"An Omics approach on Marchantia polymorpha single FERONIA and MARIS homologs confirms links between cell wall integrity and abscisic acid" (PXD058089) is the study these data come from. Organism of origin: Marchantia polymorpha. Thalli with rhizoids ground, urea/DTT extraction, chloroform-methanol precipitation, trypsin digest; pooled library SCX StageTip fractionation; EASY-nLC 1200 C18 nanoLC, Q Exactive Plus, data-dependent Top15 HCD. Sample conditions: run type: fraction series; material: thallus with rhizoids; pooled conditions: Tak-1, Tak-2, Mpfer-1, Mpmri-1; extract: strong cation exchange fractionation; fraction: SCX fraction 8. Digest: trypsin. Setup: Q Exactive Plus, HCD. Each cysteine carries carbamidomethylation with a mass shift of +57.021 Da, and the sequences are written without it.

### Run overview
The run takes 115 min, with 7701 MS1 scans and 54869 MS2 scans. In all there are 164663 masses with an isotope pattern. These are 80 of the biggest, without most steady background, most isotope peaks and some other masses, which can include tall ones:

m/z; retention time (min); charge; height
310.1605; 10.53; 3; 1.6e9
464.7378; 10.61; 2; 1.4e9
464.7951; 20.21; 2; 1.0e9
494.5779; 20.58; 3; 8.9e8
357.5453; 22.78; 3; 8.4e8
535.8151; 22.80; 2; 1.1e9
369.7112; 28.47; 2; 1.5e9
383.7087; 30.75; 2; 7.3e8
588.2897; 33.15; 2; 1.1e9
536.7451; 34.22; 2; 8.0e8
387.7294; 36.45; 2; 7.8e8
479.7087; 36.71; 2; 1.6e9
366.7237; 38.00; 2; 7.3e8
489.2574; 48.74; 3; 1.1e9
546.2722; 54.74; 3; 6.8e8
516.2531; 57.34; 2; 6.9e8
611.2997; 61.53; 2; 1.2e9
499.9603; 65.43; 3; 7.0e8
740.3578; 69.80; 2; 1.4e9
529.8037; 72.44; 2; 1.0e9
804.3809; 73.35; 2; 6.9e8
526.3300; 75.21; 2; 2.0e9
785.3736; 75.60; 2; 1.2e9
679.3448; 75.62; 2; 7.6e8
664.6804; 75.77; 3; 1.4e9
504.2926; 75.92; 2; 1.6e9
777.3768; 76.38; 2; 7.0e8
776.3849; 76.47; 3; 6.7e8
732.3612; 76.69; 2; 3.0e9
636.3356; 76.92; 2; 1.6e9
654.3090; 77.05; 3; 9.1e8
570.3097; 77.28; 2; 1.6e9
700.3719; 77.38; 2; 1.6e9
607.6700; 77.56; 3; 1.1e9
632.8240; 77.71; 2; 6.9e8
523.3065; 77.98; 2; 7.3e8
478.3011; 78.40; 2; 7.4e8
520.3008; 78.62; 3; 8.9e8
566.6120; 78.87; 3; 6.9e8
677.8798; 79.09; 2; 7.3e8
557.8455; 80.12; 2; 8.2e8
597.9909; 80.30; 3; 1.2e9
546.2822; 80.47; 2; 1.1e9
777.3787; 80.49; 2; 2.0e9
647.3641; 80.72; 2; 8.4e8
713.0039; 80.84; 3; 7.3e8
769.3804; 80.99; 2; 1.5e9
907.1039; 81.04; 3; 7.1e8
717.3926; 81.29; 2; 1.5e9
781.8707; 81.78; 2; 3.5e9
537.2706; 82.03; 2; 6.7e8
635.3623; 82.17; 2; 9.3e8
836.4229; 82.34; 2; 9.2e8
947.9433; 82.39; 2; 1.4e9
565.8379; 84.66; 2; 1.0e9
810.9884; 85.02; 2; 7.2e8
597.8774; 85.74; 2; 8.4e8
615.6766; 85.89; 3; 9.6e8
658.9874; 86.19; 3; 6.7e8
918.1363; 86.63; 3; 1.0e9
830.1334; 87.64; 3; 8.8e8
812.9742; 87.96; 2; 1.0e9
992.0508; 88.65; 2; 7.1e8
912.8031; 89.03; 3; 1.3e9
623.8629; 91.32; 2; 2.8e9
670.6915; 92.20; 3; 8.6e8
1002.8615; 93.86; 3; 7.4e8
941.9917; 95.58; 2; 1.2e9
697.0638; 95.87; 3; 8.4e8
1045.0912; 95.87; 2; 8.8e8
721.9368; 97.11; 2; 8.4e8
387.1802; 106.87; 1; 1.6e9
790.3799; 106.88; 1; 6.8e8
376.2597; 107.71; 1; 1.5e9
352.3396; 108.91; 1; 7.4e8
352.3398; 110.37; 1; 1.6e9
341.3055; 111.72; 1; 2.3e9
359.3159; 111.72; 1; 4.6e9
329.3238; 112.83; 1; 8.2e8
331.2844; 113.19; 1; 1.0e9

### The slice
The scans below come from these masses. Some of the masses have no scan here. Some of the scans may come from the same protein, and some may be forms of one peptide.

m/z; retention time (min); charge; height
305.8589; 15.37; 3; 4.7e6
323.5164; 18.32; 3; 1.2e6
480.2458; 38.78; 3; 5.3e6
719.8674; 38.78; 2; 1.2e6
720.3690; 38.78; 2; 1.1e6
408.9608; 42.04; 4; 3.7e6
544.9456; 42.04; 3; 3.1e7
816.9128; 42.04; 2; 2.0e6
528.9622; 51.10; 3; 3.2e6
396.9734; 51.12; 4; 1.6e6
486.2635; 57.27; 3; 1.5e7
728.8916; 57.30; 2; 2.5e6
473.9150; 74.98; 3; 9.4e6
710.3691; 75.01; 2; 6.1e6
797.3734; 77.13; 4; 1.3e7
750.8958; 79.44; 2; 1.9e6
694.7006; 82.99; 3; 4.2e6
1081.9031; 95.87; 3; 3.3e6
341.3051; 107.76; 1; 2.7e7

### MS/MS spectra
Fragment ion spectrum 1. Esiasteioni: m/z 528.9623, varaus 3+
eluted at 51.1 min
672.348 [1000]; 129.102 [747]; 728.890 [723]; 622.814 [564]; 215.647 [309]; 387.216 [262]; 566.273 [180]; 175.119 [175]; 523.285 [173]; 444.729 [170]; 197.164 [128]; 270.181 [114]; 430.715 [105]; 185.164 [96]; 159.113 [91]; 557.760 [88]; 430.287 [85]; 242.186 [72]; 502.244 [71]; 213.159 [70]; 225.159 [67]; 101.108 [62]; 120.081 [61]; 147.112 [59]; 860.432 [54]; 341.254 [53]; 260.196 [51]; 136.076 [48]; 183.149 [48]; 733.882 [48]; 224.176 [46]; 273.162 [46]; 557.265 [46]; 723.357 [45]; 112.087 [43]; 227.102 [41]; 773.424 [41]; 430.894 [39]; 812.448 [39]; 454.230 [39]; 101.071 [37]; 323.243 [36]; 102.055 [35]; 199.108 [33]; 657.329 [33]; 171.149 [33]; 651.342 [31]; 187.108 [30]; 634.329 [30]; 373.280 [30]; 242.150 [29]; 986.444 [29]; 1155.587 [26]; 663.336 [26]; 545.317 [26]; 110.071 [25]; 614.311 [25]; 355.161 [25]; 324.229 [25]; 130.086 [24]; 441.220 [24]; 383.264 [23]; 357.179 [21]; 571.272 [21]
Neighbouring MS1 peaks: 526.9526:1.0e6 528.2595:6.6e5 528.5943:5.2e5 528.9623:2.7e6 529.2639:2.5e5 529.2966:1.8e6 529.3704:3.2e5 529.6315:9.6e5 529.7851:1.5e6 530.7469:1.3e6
Fragment annotation:
mz,ion
101.071,immonium Q
101.108,a1
102.055,immonium E
112.087,immonium R-NH3
175.119,y1
185.164,internal LV-CO
213.159,internal LV
215.647,y3(2+)
224.176,b2-H2O
225.159,b2-NH3
242.150,internal LQ
242.186,b2
273.162,y4(2+)
323.243,b3-H2O
324.229,b3-NH3
341.254,b3
357.179,internal LQD
387.216,y6(2+)
430.287,y3
444.729,y7(2+)
502.244,y8(2+)
523.285,parent-NH3(3+)
545.317,y4
557.265,y9-H2O(2+)
557.760,y9-NH3(2+)
566.273,y9(2+)
622.814,y10(2+)
657.329,y5-NH3
663.336,y11-H2O(2+)
672.348,y11(2+)
728.890,y12(2+)
773.424,y6
812.448,b7
986.444,y8-NH3
1155.587,b10
Peptide candidates: {"KLVLQDDVEDVRR": "99%"}
Protein: non-specific serine/threonine protein kinase (AXG93_725s1170, A0A176WDV6)

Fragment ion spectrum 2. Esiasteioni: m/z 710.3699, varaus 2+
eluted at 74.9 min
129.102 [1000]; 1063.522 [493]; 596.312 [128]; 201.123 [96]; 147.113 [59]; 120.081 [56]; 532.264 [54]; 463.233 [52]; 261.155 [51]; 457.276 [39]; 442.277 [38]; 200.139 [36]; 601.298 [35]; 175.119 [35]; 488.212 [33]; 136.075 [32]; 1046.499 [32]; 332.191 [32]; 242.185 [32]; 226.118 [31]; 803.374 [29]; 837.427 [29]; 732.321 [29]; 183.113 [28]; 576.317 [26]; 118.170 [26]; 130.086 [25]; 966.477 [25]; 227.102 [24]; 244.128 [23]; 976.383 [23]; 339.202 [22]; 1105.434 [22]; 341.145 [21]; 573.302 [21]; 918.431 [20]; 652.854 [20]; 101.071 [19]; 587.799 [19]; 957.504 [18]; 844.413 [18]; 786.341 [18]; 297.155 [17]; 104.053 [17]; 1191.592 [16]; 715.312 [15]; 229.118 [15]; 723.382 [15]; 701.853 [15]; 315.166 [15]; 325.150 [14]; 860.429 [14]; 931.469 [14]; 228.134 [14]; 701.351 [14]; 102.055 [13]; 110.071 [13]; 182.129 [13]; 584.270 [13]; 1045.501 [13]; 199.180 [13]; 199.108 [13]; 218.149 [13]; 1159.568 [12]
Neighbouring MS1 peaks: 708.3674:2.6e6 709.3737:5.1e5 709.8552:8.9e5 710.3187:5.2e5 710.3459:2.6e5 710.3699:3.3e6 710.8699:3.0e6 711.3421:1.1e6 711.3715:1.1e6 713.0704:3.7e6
Fragment annotation:
mz,ion
102.055,immonium E
104.053,immonium M
120.081,immonium F
129.102,y1-H2O
130.086,y1-NH3
147.113,y1
199.108,internal PE-CO
201.123,a2
227.102,internal PE
229.118,b2
242.185,internal LK
244.128,y2-NH3
261.155,y2
315.166,y3-NH3
332.191,y3
339.202,b3-H2O
341.145,internal PEN
463.233,y4
488.212,internal PENF
532.264,y9(2+)
576.317,y5
587.799,y10-NH3(2+)
596.312,y10(2+)
601.298,internal PENFL
652.854,y11(2+)
701.853,parent-NH3(2+)
723.382,y6
837.427,y7
844.413,b7
957.504,b8
966.477,y8
1046.499,y9-NH3
1063.522,y9
1159.568,b10
Peptide candidates: {"DLKPENFLMANK": "99%"}
Protein: non-specific serine/threonine protein kinase (AXG93_725s1170, A0A176WDV6)

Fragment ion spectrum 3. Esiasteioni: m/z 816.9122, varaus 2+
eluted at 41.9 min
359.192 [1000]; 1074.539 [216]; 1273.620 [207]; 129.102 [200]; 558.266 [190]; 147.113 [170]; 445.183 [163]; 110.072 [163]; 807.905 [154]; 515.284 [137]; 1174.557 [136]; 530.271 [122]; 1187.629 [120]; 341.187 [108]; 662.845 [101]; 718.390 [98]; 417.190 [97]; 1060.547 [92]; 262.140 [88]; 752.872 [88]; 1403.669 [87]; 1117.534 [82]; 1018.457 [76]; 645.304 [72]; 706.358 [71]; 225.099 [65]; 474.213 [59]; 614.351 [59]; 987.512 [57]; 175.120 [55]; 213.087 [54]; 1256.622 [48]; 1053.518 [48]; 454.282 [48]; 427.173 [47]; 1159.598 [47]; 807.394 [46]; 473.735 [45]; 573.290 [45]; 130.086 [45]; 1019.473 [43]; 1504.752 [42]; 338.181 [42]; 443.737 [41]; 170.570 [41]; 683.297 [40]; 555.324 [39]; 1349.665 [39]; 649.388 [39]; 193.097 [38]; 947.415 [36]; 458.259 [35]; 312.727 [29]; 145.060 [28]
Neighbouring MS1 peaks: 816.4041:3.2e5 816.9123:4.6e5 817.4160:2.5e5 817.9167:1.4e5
Fragment annotation:
mz,ion
110.072,immonium H
129.102,y1-H2O
130.086,y1-NH3
147.113,y1
341.187,y3
359.192,b3
454.282,y4
474.213,b4
555.324,y5
573.290,b5
718.390,y6
752.872,y13(2+)
807.905,parent-H2O(2+)
1060.547,y9
1159.598,y10
1256.622,y11-H2O
1349.665,b12
1403.669,y12
1504.752,y13
Peptide candidates: {"KTEDVNEVYTLGHK": "99%"}
Protein: non-specific serine/threonine protein kinase (AXG93_725s1170, A0A176WDV6)
Probable co-eluting peptide: GYSHLSSSQAVGVPDK, 2+, precursor 816.40. Ions: y2 262.140, b4 445.183, y4 458.259, y5 515.284, b5 558.266, y6 614.351, b6 645.304, y10 987.512, b10 1018.457, y11 1074.539, b11 1117.534, b12 1174.557, y12 1187.629, b13 1273.620

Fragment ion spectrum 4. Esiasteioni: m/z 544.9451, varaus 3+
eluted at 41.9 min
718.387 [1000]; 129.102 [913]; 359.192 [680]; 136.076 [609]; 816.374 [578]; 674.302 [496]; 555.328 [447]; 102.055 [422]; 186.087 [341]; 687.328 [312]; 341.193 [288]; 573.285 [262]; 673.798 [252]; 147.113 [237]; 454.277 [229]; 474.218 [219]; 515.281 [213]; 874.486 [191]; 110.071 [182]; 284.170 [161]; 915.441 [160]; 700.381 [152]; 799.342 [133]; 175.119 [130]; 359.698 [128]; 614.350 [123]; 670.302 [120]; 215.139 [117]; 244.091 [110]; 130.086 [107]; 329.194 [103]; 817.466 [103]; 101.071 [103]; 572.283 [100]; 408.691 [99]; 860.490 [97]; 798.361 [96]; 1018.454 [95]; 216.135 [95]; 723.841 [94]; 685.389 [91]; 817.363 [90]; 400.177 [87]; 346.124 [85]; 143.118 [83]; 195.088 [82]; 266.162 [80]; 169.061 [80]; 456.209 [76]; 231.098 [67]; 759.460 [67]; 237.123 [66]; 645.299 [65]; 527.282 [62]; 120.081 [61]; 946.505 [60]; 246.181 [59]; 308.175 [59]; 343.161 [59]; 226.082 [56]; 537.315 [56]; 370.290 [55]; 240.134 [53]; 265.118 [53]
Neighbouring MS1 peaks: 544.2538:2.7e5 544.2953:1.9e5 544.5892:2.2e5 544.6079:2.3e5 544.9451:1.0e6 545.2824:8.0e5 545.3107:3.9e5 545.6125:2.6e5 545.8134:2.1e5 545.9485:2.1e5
The same neutral mass as scan 3, at another charge and at about the same time. Recurring here: that scan's b3, b4, b5, y1, y3, y4, y5 and y6.
Fragment annotation:
mz,ion
102.055,immonium E
110.071,immonium H
129.102,y1-H2O
130.086,y1-NH3
136.076,immonium Y
147.113,y1
195.088,internal GH
215.139,internal TL
226.082,internal NE-H2O
231.098,internal TE
237.123,internal YT-CO
244.091,internal NE
265.118,internal YT
266.162,y2-H2O
284.170,y2
341.193,y3
343.161,internal VNE
346.124,internal TED
359.192,b3
359.698,y6(2+)
400.177,b7-NH3(2+)
408.691,b7(2+)
454.277,y4
456.209,b4-H2O
474.218,b4
537.315,y5-H2O
555.328,y5
573.285,b5
670.302,b6-NH3
687.328,b6
700.381,y6-H2O
718.387,y6
798.361,b7-H2O
799.342,b7-NH3
816.374,b7
817.466,y7
915.441,b8
946.505,y8
Peptide candidates: {"KTEDVNEVYTLGHK": "99%"}
Protein: non-specific serine/threonine protein kinase (AXG93_725s1170, A0A176WDV6)

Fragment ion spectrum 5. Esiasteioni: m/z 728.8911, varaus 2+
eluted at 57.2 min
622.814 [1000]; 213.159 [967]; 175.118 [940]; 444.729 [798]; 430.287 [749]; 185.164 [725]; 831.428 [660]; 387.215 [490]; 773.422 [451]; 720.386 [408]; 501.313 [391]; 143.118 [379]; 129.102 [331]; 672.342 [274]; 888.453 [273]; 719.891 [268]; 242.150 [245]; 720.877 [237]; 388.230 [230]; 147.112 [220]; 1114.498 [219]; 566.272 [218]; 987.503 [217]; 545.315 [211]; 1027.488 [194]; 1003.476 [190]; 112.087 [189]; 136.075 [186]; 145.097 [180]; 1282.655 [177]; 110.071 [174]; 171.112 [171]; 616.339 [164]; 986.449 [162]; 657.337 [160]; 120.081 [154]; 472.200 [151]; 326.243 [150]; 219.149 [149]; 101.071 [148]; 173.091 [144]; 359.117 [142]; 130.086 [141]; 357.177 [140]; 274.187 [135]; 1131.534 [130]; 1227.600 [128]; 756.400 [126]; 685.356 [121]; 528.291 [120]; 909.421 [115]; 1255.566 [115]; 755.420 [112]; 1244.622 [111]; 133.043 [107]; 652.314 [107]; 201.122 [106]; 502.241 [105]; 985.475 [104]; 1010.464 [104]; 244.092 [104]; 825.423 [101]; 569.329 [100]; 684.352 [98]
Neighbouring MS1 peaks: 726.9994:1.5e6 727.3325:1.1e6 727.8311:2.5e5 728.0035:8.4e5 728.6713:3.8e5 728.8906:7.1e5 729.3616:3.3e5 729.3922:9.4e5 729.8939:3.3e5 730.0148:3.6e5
Relative to scan 1, this peptide measures about 128.10 Da lighter. Shared peaks include scan 1's y4, y6, y6(2+), y7(2+), y8(2+), y9(2+), y10(2+) and y11(2+). Moved by the same mass: that scan's b3 to 213.159 (b2 here), b7 to 684.352 (b6 here), b10 to 1027.488 (b9 here).
Fragment annotation:
mz,ion
101.071,immonium Q
112.087,immonium R-NH3
175.118,y1
185.164,a2
213.159,b2
242.150,internal LQ
244.092,internal QD
326.243,b3
357.177,internal LQD
359.117,internal QDD
387.215,y6(2+)
430.287,y3
444.729,y7(2+)
472.200,internal LQDD
502.241,y8(2+)
528.291,y4-NH3
545.315,y4
566.272,y9(2+)
569.329,b5
622.814,y10(2+)
657.337,y5-NH3
672.342,y11(2+)
684.352,b6
719.891,parent-H2O(2+)
720.386,parent-H2O(2+) iso1
755.420,y6-H2O
756.400,y6-NH3
773.422,y6
888.453,y7
985.475,y8-H2O
986.449,y8-NH3
1003.476,y8
1010.464,b9-NH3
1027.488,b9
1114.498,y9-NH3
1131.534,y9
1227.600,y10-NH3
1244.622,y10
1282.655,b11
Peptide candidates: {"LVLQDDVEDVRR": "99%"}
Protein: non-specific serine/threonine protein kinase (AXG93_725s1170, A0A176WDV6)
Probable co-eluting peptide: AVCVVHNETSTGVTNDIGGVR, 3+, precursor 729.03. Ions: b2 171.112, y2 274.187, y4 388.230, y5 501.313, y6 616.339, y8 831.428, b8 909.421, b12 1255.566

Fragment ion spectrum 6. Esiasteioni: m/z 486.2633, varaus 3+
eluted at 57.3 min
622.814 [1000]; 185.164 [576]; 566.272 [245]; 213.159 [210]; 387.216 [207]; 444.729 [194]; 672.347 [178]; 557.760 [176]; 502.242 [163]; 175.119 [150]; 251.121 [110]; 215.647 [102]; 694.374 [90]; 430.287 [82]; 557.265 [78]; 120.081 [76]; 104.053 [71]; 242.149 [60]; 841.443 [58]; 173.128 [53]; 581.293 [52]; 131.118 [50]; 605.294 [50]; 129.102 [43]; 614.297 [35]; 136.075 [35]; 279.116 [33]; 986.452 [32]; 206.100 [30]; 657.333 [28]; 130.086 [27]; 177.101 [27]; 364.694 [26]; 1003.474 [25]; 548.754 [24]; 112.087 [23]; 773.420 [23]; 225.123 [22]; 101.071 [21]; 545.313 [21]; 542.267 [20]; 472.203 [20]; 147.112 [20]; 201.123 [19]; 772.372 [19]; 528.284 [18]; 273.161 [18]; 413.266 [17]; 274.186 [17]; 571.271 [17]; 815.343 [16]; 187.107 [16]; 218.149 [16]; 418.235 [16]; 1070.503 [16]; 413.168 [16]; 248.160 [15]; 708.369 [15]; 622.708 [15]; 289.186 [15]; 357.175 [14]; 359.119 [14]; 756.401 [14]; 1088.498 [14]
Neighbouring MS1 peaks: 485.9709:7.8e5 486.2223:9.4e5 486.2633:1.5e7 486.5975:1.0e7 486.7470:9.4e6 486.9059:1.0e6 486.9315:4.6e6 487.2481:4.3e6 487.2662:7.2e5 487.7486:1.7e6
Same neutral mass as scan 5, in a different charge state and at about the same time. Recurring here: scan 5's y6, y6(2+), y7(2+), y8, y8(2+), y9(2+), y10(2+) and y11(2+).
Fragment annotation:
mz,ion
101.071,immonium Q
112.087,immonium R-NH3
175.119,y1
185.164,a2
213.159,b2
215.647,y3(2+)
242.149,internal LQ
273.161,y4(2+)
357.175,internal LQD
359.119,internal QDD
387.216,y6(2+)
430.287,y3
444.729,y7(2+)
472.203,internal LQDD
502.242,y8(2+)
528.284,y4-NH3
545.313,y4
557.265,y9-H2O(2+)
557.760,y9-NH3(2+)
566.272,y9(2+)
614.297,y10-NH3(2+)
622.814,y10(2+)
657.333,y5-NH3
672.347,y11(2+)
756.401,y6-NH3
773.420,y6
986.452,y8-NH3
1003.474,y8
Peptide candidates: {"LVLQDDVEDVRR": "99%"}
Protein: non-specific serine/threonine protein kinase (AXG93_725s1170, A0A176WDV6)
Probable co-eluting peptide: MFIYEAAK, 2+, precursor 486.75. Ions: y1 147.112, y2 218.149, b2 279.116, y3 289.186, y5 581.293, y6 694.374, y7 841.443

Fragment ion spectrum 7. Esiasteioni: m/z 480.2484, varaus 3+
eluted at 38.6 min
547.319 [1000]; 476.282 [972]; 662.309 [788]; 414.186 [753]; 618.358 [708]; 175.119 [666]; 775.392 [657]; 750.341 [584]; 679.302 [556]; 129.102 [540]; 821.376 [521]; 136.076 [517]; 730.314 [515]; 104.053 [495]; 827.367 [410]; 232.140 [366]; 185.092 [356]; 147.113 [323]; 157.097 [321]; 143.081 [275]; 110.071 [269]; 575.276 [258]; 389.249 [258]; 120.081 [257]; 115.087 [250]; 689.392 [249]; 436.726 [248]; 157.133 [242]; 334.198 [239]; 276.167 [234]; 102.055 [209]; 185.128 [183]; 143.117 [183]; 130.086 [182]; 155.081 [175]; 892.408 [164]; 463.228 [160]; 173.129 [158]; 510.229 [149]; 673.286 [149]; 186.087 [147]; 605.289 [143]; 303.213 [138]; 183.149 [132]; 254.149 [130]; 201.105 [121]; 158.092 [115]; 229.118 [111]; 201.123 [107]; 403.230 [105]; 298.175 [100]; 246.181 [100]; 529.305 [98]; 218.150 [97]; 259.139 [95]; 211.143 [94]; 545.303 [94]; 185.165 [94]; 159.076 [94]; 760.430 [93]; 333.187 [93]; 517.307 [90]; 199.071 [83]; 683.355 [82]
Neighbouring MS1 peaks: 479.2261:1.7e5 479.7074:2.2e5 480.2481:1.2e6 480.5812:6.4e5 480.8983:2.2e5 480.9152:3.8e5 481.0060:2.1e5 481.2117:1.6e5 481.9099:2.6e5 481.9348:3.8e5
Fragment annotation:
mz,ion
102.055,immonium E
115.087,internal AA-CO
136.076,immonium Y
143.081,internal AA
158.092,y1-NH3
159.076,internal AS
173.129,internal SL-CO
175.119,y1
201.123,internal SL
259.139,y2-NH3
276.167,y2
389.249,y3
436.726,y9-NH3(2+)
463.228,b4
476.282,y4
529.305,y5-H2O
547.319,y5
618.358,y6
679.302,b6
689.392,y7
750.341,b7
760.430,y8
821.376,b8
892.408,b9
Peptide candidates: {"KGNYSEAAAASLTR": "99%"}
Protein: non-specific serine/threonine protein kinase (AXG93_725s1170, A0A176WDV6)

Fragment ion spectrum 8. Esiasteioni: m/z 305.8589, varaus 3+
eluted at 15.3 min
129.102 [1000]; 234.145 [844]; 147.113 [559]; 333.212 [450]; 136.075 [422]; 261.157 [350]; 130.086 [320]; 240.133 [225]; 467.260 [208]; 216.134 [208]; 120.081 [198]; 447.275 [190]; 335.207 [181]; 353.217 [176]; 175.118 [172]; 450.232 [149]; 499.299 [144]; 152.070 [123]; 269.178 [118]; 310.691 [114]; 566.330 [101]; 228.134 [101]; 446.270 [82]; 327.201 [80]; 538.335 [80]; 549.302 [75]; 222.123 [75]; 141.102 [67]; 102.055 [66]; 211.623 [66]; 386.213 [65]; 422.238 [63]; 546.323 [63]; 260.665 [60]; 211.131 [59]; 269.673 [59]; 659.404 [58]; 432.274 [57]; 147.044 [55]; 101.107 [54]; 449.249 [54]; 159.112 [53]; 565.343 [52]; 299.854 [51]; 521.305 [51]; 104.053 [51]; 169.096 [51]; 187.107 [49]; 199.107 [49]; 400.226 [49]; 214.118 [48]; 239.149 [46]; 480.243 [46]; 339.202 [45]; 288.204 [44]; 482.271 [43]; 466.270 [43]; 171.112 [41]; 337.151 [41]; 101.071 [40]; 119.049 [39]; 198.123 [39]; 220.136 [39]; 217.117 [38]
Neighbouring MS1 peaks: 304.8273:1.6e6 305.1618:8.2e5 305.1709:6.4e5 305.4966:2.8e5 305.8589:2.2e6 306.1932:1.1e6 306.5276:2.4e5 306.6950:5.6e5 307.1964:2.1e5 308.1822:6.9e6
Fragment annotation:
mz,ion
101.071,immonium Q
101.107,immonium K
129.102,y1-H2O
130.086,y1-NH3
147.113,y1
216.134,y2-H2O
217.117,y2-NH3
228.134,b2
234.145,y2
299.854,parent-H2O(3+)
327.201,b3
333.212,y3
565.343,b5-H2O
566.330,b5-NH3
Peptide candidates: {"VQVKQVSK": "65%"}
Protein: DNA polymerase eta (Mp_6g06480, A0AAF6BP66), if the peptide is right

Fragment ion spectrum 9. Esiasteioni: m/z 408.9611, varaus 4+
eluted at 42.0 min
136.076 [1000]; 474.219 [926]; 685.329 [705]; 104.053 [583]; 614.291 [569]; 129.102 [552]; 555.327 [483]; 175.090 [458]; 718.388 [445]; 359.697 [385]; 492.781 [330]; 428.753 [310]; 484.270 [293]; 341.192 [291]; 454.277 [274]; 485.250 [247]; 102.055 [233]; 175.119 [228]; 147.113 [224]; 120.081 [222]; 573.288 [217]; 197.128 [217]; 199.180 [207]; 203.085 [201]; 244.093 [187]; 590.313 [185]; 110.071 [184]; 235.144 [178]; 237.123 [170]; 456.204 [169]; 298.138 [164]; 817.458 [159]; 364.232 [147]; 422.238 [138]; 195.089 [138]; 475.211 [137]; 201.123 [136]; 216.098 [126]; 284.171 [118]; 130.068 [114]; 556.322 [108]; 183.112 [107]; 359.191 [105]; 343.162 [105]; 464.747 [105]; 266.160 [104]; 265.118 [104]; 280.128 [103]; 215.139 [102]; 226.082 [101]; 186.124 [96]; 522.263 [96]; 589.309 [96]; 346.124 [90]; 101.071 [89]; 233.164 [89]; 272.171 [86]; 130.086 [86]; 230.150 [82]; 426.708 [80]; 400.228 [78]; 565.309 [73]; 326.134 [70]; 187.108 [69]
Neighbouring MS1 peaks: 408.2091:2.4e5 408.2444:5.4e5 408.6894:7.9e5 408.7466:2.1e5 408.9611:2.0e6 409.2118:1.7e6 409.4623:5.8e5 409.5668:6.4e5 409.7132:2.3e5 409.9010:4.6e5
The same neutral mass as scan 4, in a different charge state and at about the same time. Recurring here: that scan's y1, y2, y3, y4, y5, y6, y6(2+) and y7.
Fragment annotation:
mz,ion
102.055,immonium E
110.071,immonium H
129.102,y1-H2O
130.086,y1-NH3
136.076,immonium Y
147.113,y1
230.150,b2
266.160,y2-H2O
284.171,y2
341.192,y3
343.162,internal VNE
346.124,internal TED
359.191,b3
359.697,y6(2+)
400.228,y7-H2O(2+)
454.277,y4
456.204,b4-H2O
464.747,y8-H2O(2+)
474.219,b4
522.263,y9-NH3(2+)
555.327,y5
573.288,b5
718.388,y6
817.458,y7
Peptide candidates: {"KTEDVNEVYTLGHK": "99%"}
Protein: non-specific serine/threonine protein kinase (AXG93_725s1170, A0A176WDV6)

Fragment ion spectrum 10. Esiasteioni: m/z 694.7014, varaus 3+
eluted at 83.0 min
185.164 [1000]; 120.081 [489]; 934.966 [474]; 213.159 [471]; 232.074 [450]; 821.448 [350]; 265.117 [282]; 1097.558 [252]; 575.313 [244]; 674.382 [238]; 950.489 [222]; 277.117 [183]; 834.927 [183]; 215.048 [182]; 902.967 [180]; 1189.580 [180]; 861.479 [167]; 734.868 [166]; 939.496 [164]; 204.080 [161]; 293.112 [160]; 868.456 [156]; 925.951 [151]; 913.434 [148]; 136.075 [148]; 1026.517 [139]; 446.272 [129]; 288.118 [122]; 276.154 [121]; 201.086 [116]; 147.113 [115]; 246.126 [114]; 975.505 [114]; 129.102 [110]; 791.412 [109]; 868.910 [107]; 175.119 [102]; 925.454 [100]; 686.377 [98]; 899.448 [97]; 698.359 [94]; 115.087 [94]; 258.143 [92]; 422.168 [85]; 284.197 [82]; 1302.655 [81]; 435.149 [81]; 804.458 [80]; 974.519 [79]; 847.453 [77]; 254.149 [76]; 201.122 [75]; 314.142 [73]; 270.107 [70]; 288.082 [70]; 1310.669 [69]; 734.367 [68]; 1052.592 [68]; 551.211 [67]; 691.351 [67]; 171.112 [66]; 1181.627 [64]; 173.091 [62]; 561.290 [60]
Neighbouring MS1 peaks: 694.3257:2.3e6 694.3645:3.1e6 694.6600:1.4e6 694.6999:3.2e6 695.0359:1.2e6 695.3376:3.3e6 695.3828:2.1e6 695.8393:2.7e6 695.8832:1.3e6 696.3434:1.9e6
Fragment annotation:
mz,ion
120.081,immonium F
129.102,y1-H2O
147.113,y1
171.112,internal GL
173.091,internal AE-CO
185.164,a2
201.086,internal AE
201.122,internal SL
213.159,b2
258.143,internal KE
270.107,internal AES-H2O
277.117,y4-NH3(2+)
284.197,b3
288.118,internal AES
691.351,y12(2+)
698.359,y5
734.868,y13(2+)
791.412,y14(2+)
804.458,y7-CH4SO
834.927,y15(2+)
868.456,y7
899.448,y16(2+)
902.967,y17-CH4SO(2+)
925.951,y17-H2O(2+)
934.966,y17(2+)
939.496,y8
1052.592,y9
1181.627,y10
1310.669,y11
Peptide candidates: {"VIAESLSAEEIAGLKEM(ox)FK picked at isotope +1": "99%"}
Protein: non-specific serine/threonine protein kinase (AXG93_725s1170, A0A176WDV6)

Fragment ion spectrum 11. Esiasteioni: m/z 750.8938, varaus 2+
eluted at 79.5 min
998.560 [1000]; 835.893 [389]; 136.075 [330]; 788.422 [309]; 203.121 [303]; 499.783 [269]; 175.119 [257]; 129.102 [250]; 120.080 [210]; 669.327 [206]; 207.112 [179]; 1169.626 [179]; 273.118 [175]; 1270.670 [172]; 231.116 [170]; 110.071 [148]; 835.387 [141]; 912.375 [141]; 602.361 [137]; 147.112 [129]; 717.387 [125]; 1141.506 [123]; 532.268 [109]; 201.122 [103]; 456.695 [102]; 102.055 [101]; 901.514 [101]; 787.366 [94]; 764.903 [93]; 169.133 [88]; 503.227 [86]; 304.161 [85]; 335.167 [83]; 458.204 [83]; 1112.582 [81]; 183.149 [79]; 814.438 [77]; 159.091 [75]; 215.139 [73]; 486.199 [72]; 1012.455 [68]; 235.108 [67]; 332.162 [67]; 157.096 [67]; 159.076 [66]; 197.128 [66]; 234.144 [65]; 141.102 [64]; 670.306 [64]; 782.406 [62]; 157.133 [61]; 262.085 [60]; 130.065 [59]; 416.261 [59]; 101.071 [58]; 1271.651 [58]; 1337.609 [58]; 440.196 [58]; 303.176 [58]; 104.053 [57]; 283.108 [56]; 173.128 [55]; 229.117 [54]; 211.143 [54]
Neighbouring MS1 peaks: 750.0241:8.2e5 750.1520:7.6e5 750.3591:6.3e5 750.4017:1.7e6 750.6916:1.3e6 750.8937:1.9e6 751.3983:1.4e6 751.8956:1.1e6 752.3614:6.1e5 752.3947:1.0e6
Fragment annotation:
mz,ion
101.071,immonium Q
104.053,immonium M
159.076,internal TG
173.128,internal VT-CO
175.119,y1
183.149,internal PI-CO
201.122,internal VT
203.121,a2
211.143,internal PI
231.116,b2
273.118,internal TGN
303.176,y2
332.162,b3
416.261,y3
486.199,b5-NH3
499.783,y9(2+)
503.227,b5
602.361,y5
717.387,y6
788.422,y7
901.514,y8
998.560,y9
1169.626,y11
1270.670,y12
Peptide candidates: {"MVTGNPIADSVLQR": "99%"}
Protein: non-specific serine/threonine protein kinase (AXG93_725s1170, A0A176WDV6)

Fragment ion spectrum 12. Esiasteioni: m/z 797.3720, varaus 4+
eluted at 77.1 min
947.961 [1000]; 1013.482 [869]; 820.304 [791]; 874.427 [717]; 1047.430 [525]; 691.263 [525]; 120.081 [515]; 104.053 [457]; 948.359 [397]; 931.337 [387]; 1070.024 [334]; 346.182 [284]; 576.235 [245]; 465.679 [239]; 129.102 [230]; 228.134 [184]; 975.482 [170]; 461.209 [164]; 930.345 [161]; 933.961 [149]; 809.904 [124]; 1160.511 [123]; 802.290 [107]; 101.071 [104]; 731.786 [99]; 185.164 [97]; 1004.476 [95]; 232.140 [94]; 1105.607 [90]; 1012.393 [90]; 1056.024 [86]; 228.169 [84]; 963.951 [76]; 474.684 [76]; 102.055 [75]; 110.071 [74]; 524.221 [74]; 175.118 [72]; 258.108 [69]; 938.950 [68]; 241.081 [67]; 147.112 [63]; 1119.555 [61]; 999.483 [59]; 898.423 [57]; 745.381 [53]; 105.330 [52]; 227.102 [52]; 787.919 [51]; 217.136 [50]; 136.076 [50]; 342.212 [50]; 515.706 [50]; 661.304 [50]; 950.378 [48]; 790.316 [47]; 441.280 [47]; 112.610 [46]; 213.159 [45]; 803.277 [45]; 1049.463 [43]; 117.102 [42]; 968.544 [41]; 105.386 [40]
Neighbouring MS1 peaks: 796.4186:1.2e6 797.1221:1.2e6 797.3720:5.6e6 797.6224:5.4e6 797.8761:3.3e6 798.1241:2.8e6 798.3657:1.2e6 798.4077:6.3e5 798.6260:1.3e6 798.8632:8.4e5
Fragment annotation: -
Peptide candidates: unassigned

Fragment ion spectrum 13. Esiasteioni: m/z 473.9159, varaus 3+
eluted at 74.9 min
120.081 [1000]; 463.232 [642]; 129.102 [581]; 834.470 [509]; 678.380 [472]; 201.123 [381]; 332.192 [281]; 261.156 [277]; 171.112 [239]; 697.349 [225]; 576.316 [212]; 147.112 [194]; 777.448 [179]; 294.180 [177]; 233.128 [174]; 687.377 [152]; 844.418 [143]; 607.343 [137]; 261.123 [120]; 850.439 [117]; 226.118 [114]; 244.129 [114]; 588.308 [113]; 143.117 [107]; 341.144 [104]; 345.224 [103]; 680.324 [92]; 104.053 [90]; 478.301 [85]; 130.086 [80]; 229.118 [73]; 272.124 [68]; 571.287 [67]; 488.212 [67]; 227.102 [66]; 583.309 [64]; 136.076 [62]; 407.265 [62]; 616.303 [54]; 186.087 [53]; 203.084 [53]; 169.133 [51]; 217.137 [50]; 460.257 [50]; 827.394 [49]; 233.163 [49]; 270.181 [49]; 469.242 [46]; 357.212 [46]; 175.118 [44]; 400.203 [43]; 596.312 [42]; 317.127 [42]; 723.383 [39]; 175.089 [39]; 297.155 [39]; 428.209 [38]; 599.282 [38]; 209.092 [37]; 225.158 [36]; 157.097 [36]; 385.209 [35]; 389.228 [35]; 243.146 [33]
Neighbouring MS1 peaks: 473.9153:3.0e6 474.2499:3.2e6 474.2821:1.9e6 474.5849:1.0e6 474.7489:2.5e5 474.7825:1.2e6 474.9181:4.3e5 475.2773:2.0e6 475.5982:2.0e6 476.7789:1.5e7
Same neutral mass as scan 2, at another charge and at about the same time. Recurring here: scan 2's b7, y1, y2, y3, y4, y5, y6 and y10(2+).
Fragment annotation:
mz,ion
104.053,immonium M
120.081,immonium F
129.102,y1-H2O
130.086,y1-NH3
147.112,y1
175.089,internal MA-CO
186.087,internal AN
201.123,a2
203.084,internal MA
209.092,internal PE-H2O
227.102,internal PE
229.118,b2
243.146,y2-H2O
244.129,y2-NH3
261.156,y2
317.127,internal MAN
332.192,y3
341.144,internal PEN
357.212,b3
463.232,y4
469.242,internal KPEN
488.212,internal PENF
571.287,b10-H2O(2+)
576.316,y5
583.309,b5
596.312,y10(2+)
680.324,b6-NH3
697.349,b6
723.383,y6
827.394,b7-NH3
844.418,b7
Peptide candidates: {"DLKPENFLMANK": "99%"}
Protein: non-specific serine/threonine protein kinase (AXG93_725s1170, A0A176WDV6)

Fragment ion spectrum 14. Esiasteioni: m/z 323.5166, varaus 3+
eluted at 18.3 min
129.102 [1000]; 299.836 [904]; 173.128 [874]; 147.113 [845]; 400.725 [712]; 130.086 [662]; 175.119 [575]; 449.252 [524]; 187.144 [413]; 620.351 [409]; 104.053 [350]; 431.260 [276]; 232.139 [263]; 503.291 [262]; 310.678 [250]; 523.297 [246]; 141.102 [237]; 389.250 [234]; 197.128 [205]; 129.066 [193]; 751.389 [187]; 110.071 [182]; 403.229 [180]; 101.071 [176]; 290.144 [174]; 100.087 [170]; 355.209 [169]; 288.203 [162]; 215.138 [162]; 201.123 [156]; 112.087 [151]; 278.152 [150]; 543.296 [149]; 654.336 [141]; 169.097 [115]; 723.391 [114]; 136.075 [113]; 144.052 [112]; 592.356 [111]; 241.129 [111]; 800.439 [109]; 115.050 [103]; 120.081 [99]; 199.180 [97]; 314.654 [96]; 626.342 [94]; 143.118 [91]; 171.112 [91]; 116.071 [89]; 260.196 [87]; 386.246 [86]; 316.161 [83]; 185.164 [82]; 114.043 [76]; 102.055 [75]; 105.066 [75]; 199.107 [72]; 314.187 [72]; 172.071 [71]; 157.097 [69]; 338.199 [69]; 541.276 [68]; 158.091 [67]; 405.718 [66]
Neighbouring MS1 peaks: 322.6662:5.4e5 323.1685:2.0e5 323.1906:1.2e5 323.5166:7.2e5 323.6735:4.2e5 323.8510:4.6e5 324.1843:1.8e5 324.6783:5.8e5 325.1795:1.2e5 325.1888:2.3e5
Fragment annotation:
mz,ion
104.053,immonium M
112.087,immonium R-NH3
129.102,y1-H2O
130.086,y1-NH3
141.102,a2
147.113,y1
169.097,b2
278.152,y2
299.836,y8(3+)
310.678,b6(2+)
355.209,internal PTR
400.725,y7(2+)
449.252,y8(2+)
523.297,b5
543.296,y5
592.356,a6
620.351,b6
800.439,y7
Peptide candidates: {"APTRPPAMK": "99%"}
Protein: non-specific serine/threonine protein kinase (AXG93_725s1170, A0A176WDV6)

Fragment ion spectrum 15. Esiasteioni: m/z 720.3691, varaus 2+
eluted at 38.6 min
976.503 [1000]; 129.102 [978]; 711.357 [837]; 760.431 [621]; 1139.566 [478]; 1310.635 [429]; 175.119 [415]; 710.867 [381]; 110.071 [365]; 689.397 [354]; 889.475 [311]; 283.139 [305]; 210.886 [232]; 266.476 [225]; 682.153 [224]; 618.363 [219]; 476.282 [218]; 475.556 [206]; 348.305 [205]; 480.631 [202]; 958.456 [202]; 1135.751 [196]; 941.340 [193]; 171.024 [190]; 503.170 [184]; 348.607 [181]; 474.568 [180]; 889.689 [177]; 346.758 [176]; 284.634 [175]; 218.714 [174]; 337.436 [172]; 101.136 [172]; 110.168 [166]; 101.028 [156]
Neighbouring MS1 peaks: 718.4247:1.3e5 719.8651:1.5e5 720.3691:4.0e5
Fragment annotation:
mz,ion
175.119,y1
283.139,b3-NH3
476.282,y4
618.363,y6
689.397,y7
710.867,parent-H2O(2+)
711.357,parent-NH3(2+)
760.431,y8
889.475,y9
976.503,y10
1139.566,y11
1310.635,y13
Peptide candidates: {"KGNYSEAAAASLTR picked at isotope +1": "99%"}
Protein: non-specific serine/threonine protein kinase (AXG93_725s1170, A0A176WDV6)

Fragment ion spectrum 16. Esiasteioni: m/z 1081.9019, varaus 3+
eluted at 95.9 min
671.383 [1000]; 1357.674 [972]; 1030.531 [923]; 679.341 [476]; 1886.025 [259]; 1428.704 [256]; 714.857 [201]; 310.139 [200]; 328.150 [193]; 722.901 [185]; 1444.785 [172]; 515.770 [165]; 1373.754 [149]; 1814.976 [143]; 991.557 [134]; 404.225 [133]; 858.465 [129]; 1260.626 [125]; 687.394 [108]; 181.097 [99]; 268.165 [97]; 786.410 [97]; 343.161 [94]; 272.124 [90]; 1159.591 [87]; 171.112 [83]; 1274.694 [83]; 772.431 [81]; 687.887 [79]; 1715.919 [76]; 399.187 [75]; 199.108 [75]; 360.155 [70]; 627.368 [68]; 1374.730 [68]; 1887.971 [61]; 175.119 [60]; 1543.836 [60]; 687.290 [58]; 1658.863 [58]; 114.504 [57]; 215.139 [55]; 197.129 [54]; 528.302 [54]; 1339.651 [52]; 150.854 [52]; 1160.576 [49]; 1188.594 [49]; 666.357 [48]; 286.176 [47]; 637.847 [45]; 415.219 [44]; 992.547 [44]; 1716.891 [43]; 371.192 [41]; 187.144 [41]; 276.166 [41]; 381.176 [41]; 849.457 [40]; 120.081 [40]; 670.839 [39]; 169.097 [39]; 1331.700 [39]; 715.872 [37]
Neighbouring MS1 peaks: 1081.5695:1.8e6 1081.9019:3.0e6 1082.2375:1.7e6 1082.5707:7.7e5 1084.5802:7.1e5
Fragment annotation:
mz,ion
120.081,immonium F
169.097,internal AP
171.112,internal VA
175.119,y1
181.097,internal PT-H2O
187.144,a2
197.129,b2-H2O
199.108,internal PT
215.139,b2
268.165,b3-H2O
272.124,internal VDG
276.166,y2
286.176,b3
310.139,internal PTE-H2O
328.150,internal PTE
343.161,internal AVDG
360.155,internal PFD
371.192,internal VDGV
399.187,internal APTE
404.225,y3
415.219,internal TALE
515.770,y9(2+)
528.302,b5
627.368,b6
637.847,b11(2+)
671.383,y6
679.341,y12(2+)
714.857,y13(2+)
722.901,b13(2+)
772.431,b14(2+)
786.410,y7
849.457,b16-H2O(2+)
858.465,b16(2+)
991.557,b9
1030.531,y9
1260.626,y11
1274.694,b11
1339.651,y12-H2O
1357.674,y12
1373.754,b12
1428.704,y13
1444.785,b13
1715.919,b16
1814.976,b17
1886.025,b18
Peptide candidates: {"ITALEVLNHPWVAVDGVAPTEPFDPAVQTR picked at isotope +1": "98%"}
Protein: non-specific serine/threonine protein kinase (AXG93_725s1170, A0A176WDV6)

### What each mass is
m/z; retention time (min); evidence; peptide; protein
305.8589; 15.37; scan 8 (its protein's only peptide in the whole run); VQVKQVSK (uncertain); DNA polymerase eta (A0AAF6BP66), if the peptide is right (rests on one peptide)
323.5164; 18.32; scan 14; APTRPPAMK; non-specific serine/threonine protein kinase (A0A176WDV6)
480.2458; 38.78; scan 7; KGNYSEAAAASLTR; non-specific serine/threonine protein kinase (A0A176WDV6)
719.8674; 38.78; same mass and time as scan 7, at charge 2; KGNYSEAAAASLTR; non-specific serine/threonine protein kinase (A0A176WDV6)
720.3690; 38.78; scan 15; KGNYSEAAAASLTR picked at isotope +1; non-specific serine/threonine protein kinase (A0A176WDV6)
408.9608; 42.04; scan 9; KTEDVNEVYTLGHK; non-specific serine/threonine protein kinase (A0A176WDV6)
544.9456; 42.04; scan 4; KTEDVNEVYTLGHK; non-specific serine/threonine protein kinase (A0A176WDV6)
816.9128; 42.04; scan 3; KTEDVNEVYTLGHK; non-specific serine/threonine protein kinase (A0A176WDV6)
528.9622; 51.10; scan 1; KLVLQDDVEDVRR; non-specific serine/threonine protein kinase (A0A176WDV6)
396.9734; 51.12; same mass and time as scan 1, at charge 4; KLVLQDDVEDVRR; non-specific serine/threonine protein kinase (A0A176WDV6)
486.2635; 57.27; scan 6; LVLQDDVEDVRR; non-specific serine/threonine protein kinase (A0A176WDV6)
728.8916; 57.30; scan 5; LVLQDDVEDVRR; non-specific serine/threonine protein kinase (A0A176WDV6)
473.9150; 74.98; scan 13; DLKPENFLMANK; non-specific serine/threonine protein kinase (A0A176WDV6)
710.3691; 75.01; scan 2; DLKPENFLMANK; non-specific serine/threonine protein kinase (A0A176WDV6)
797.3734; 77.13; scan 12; no label; -
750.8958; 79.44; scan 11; MVTGNPIADSVLQR; non-specific serine/threonine protein kinase (A0A176WDV6)
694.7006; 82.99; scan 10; VIAESLSAEEIAGLKEM(ox)FK picked at isotope +1; non-specific serine/threonine protein kinase (A0A176WDV6)
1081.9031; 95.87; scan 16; ITALEVLNHPWVAVDGVAPTEPFDPAVQTR picked at isotope +1; non-specific serine/threonine protein kinase (A0A176WDV6)
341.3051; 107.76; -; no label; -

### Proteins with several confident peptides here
- Scans 1, 2, 3, 4, 5, 6, 7, 9, 10, 11, 13, 14, 15 and 16: 9 peptides of non-specific serine/threonine protein kinase (AXG93_725s1170, A0A176WDV6). These scans cover residues 2-38, 68-80, 126-139, 157-168, 280-309 and 326-344 of its 476 residues.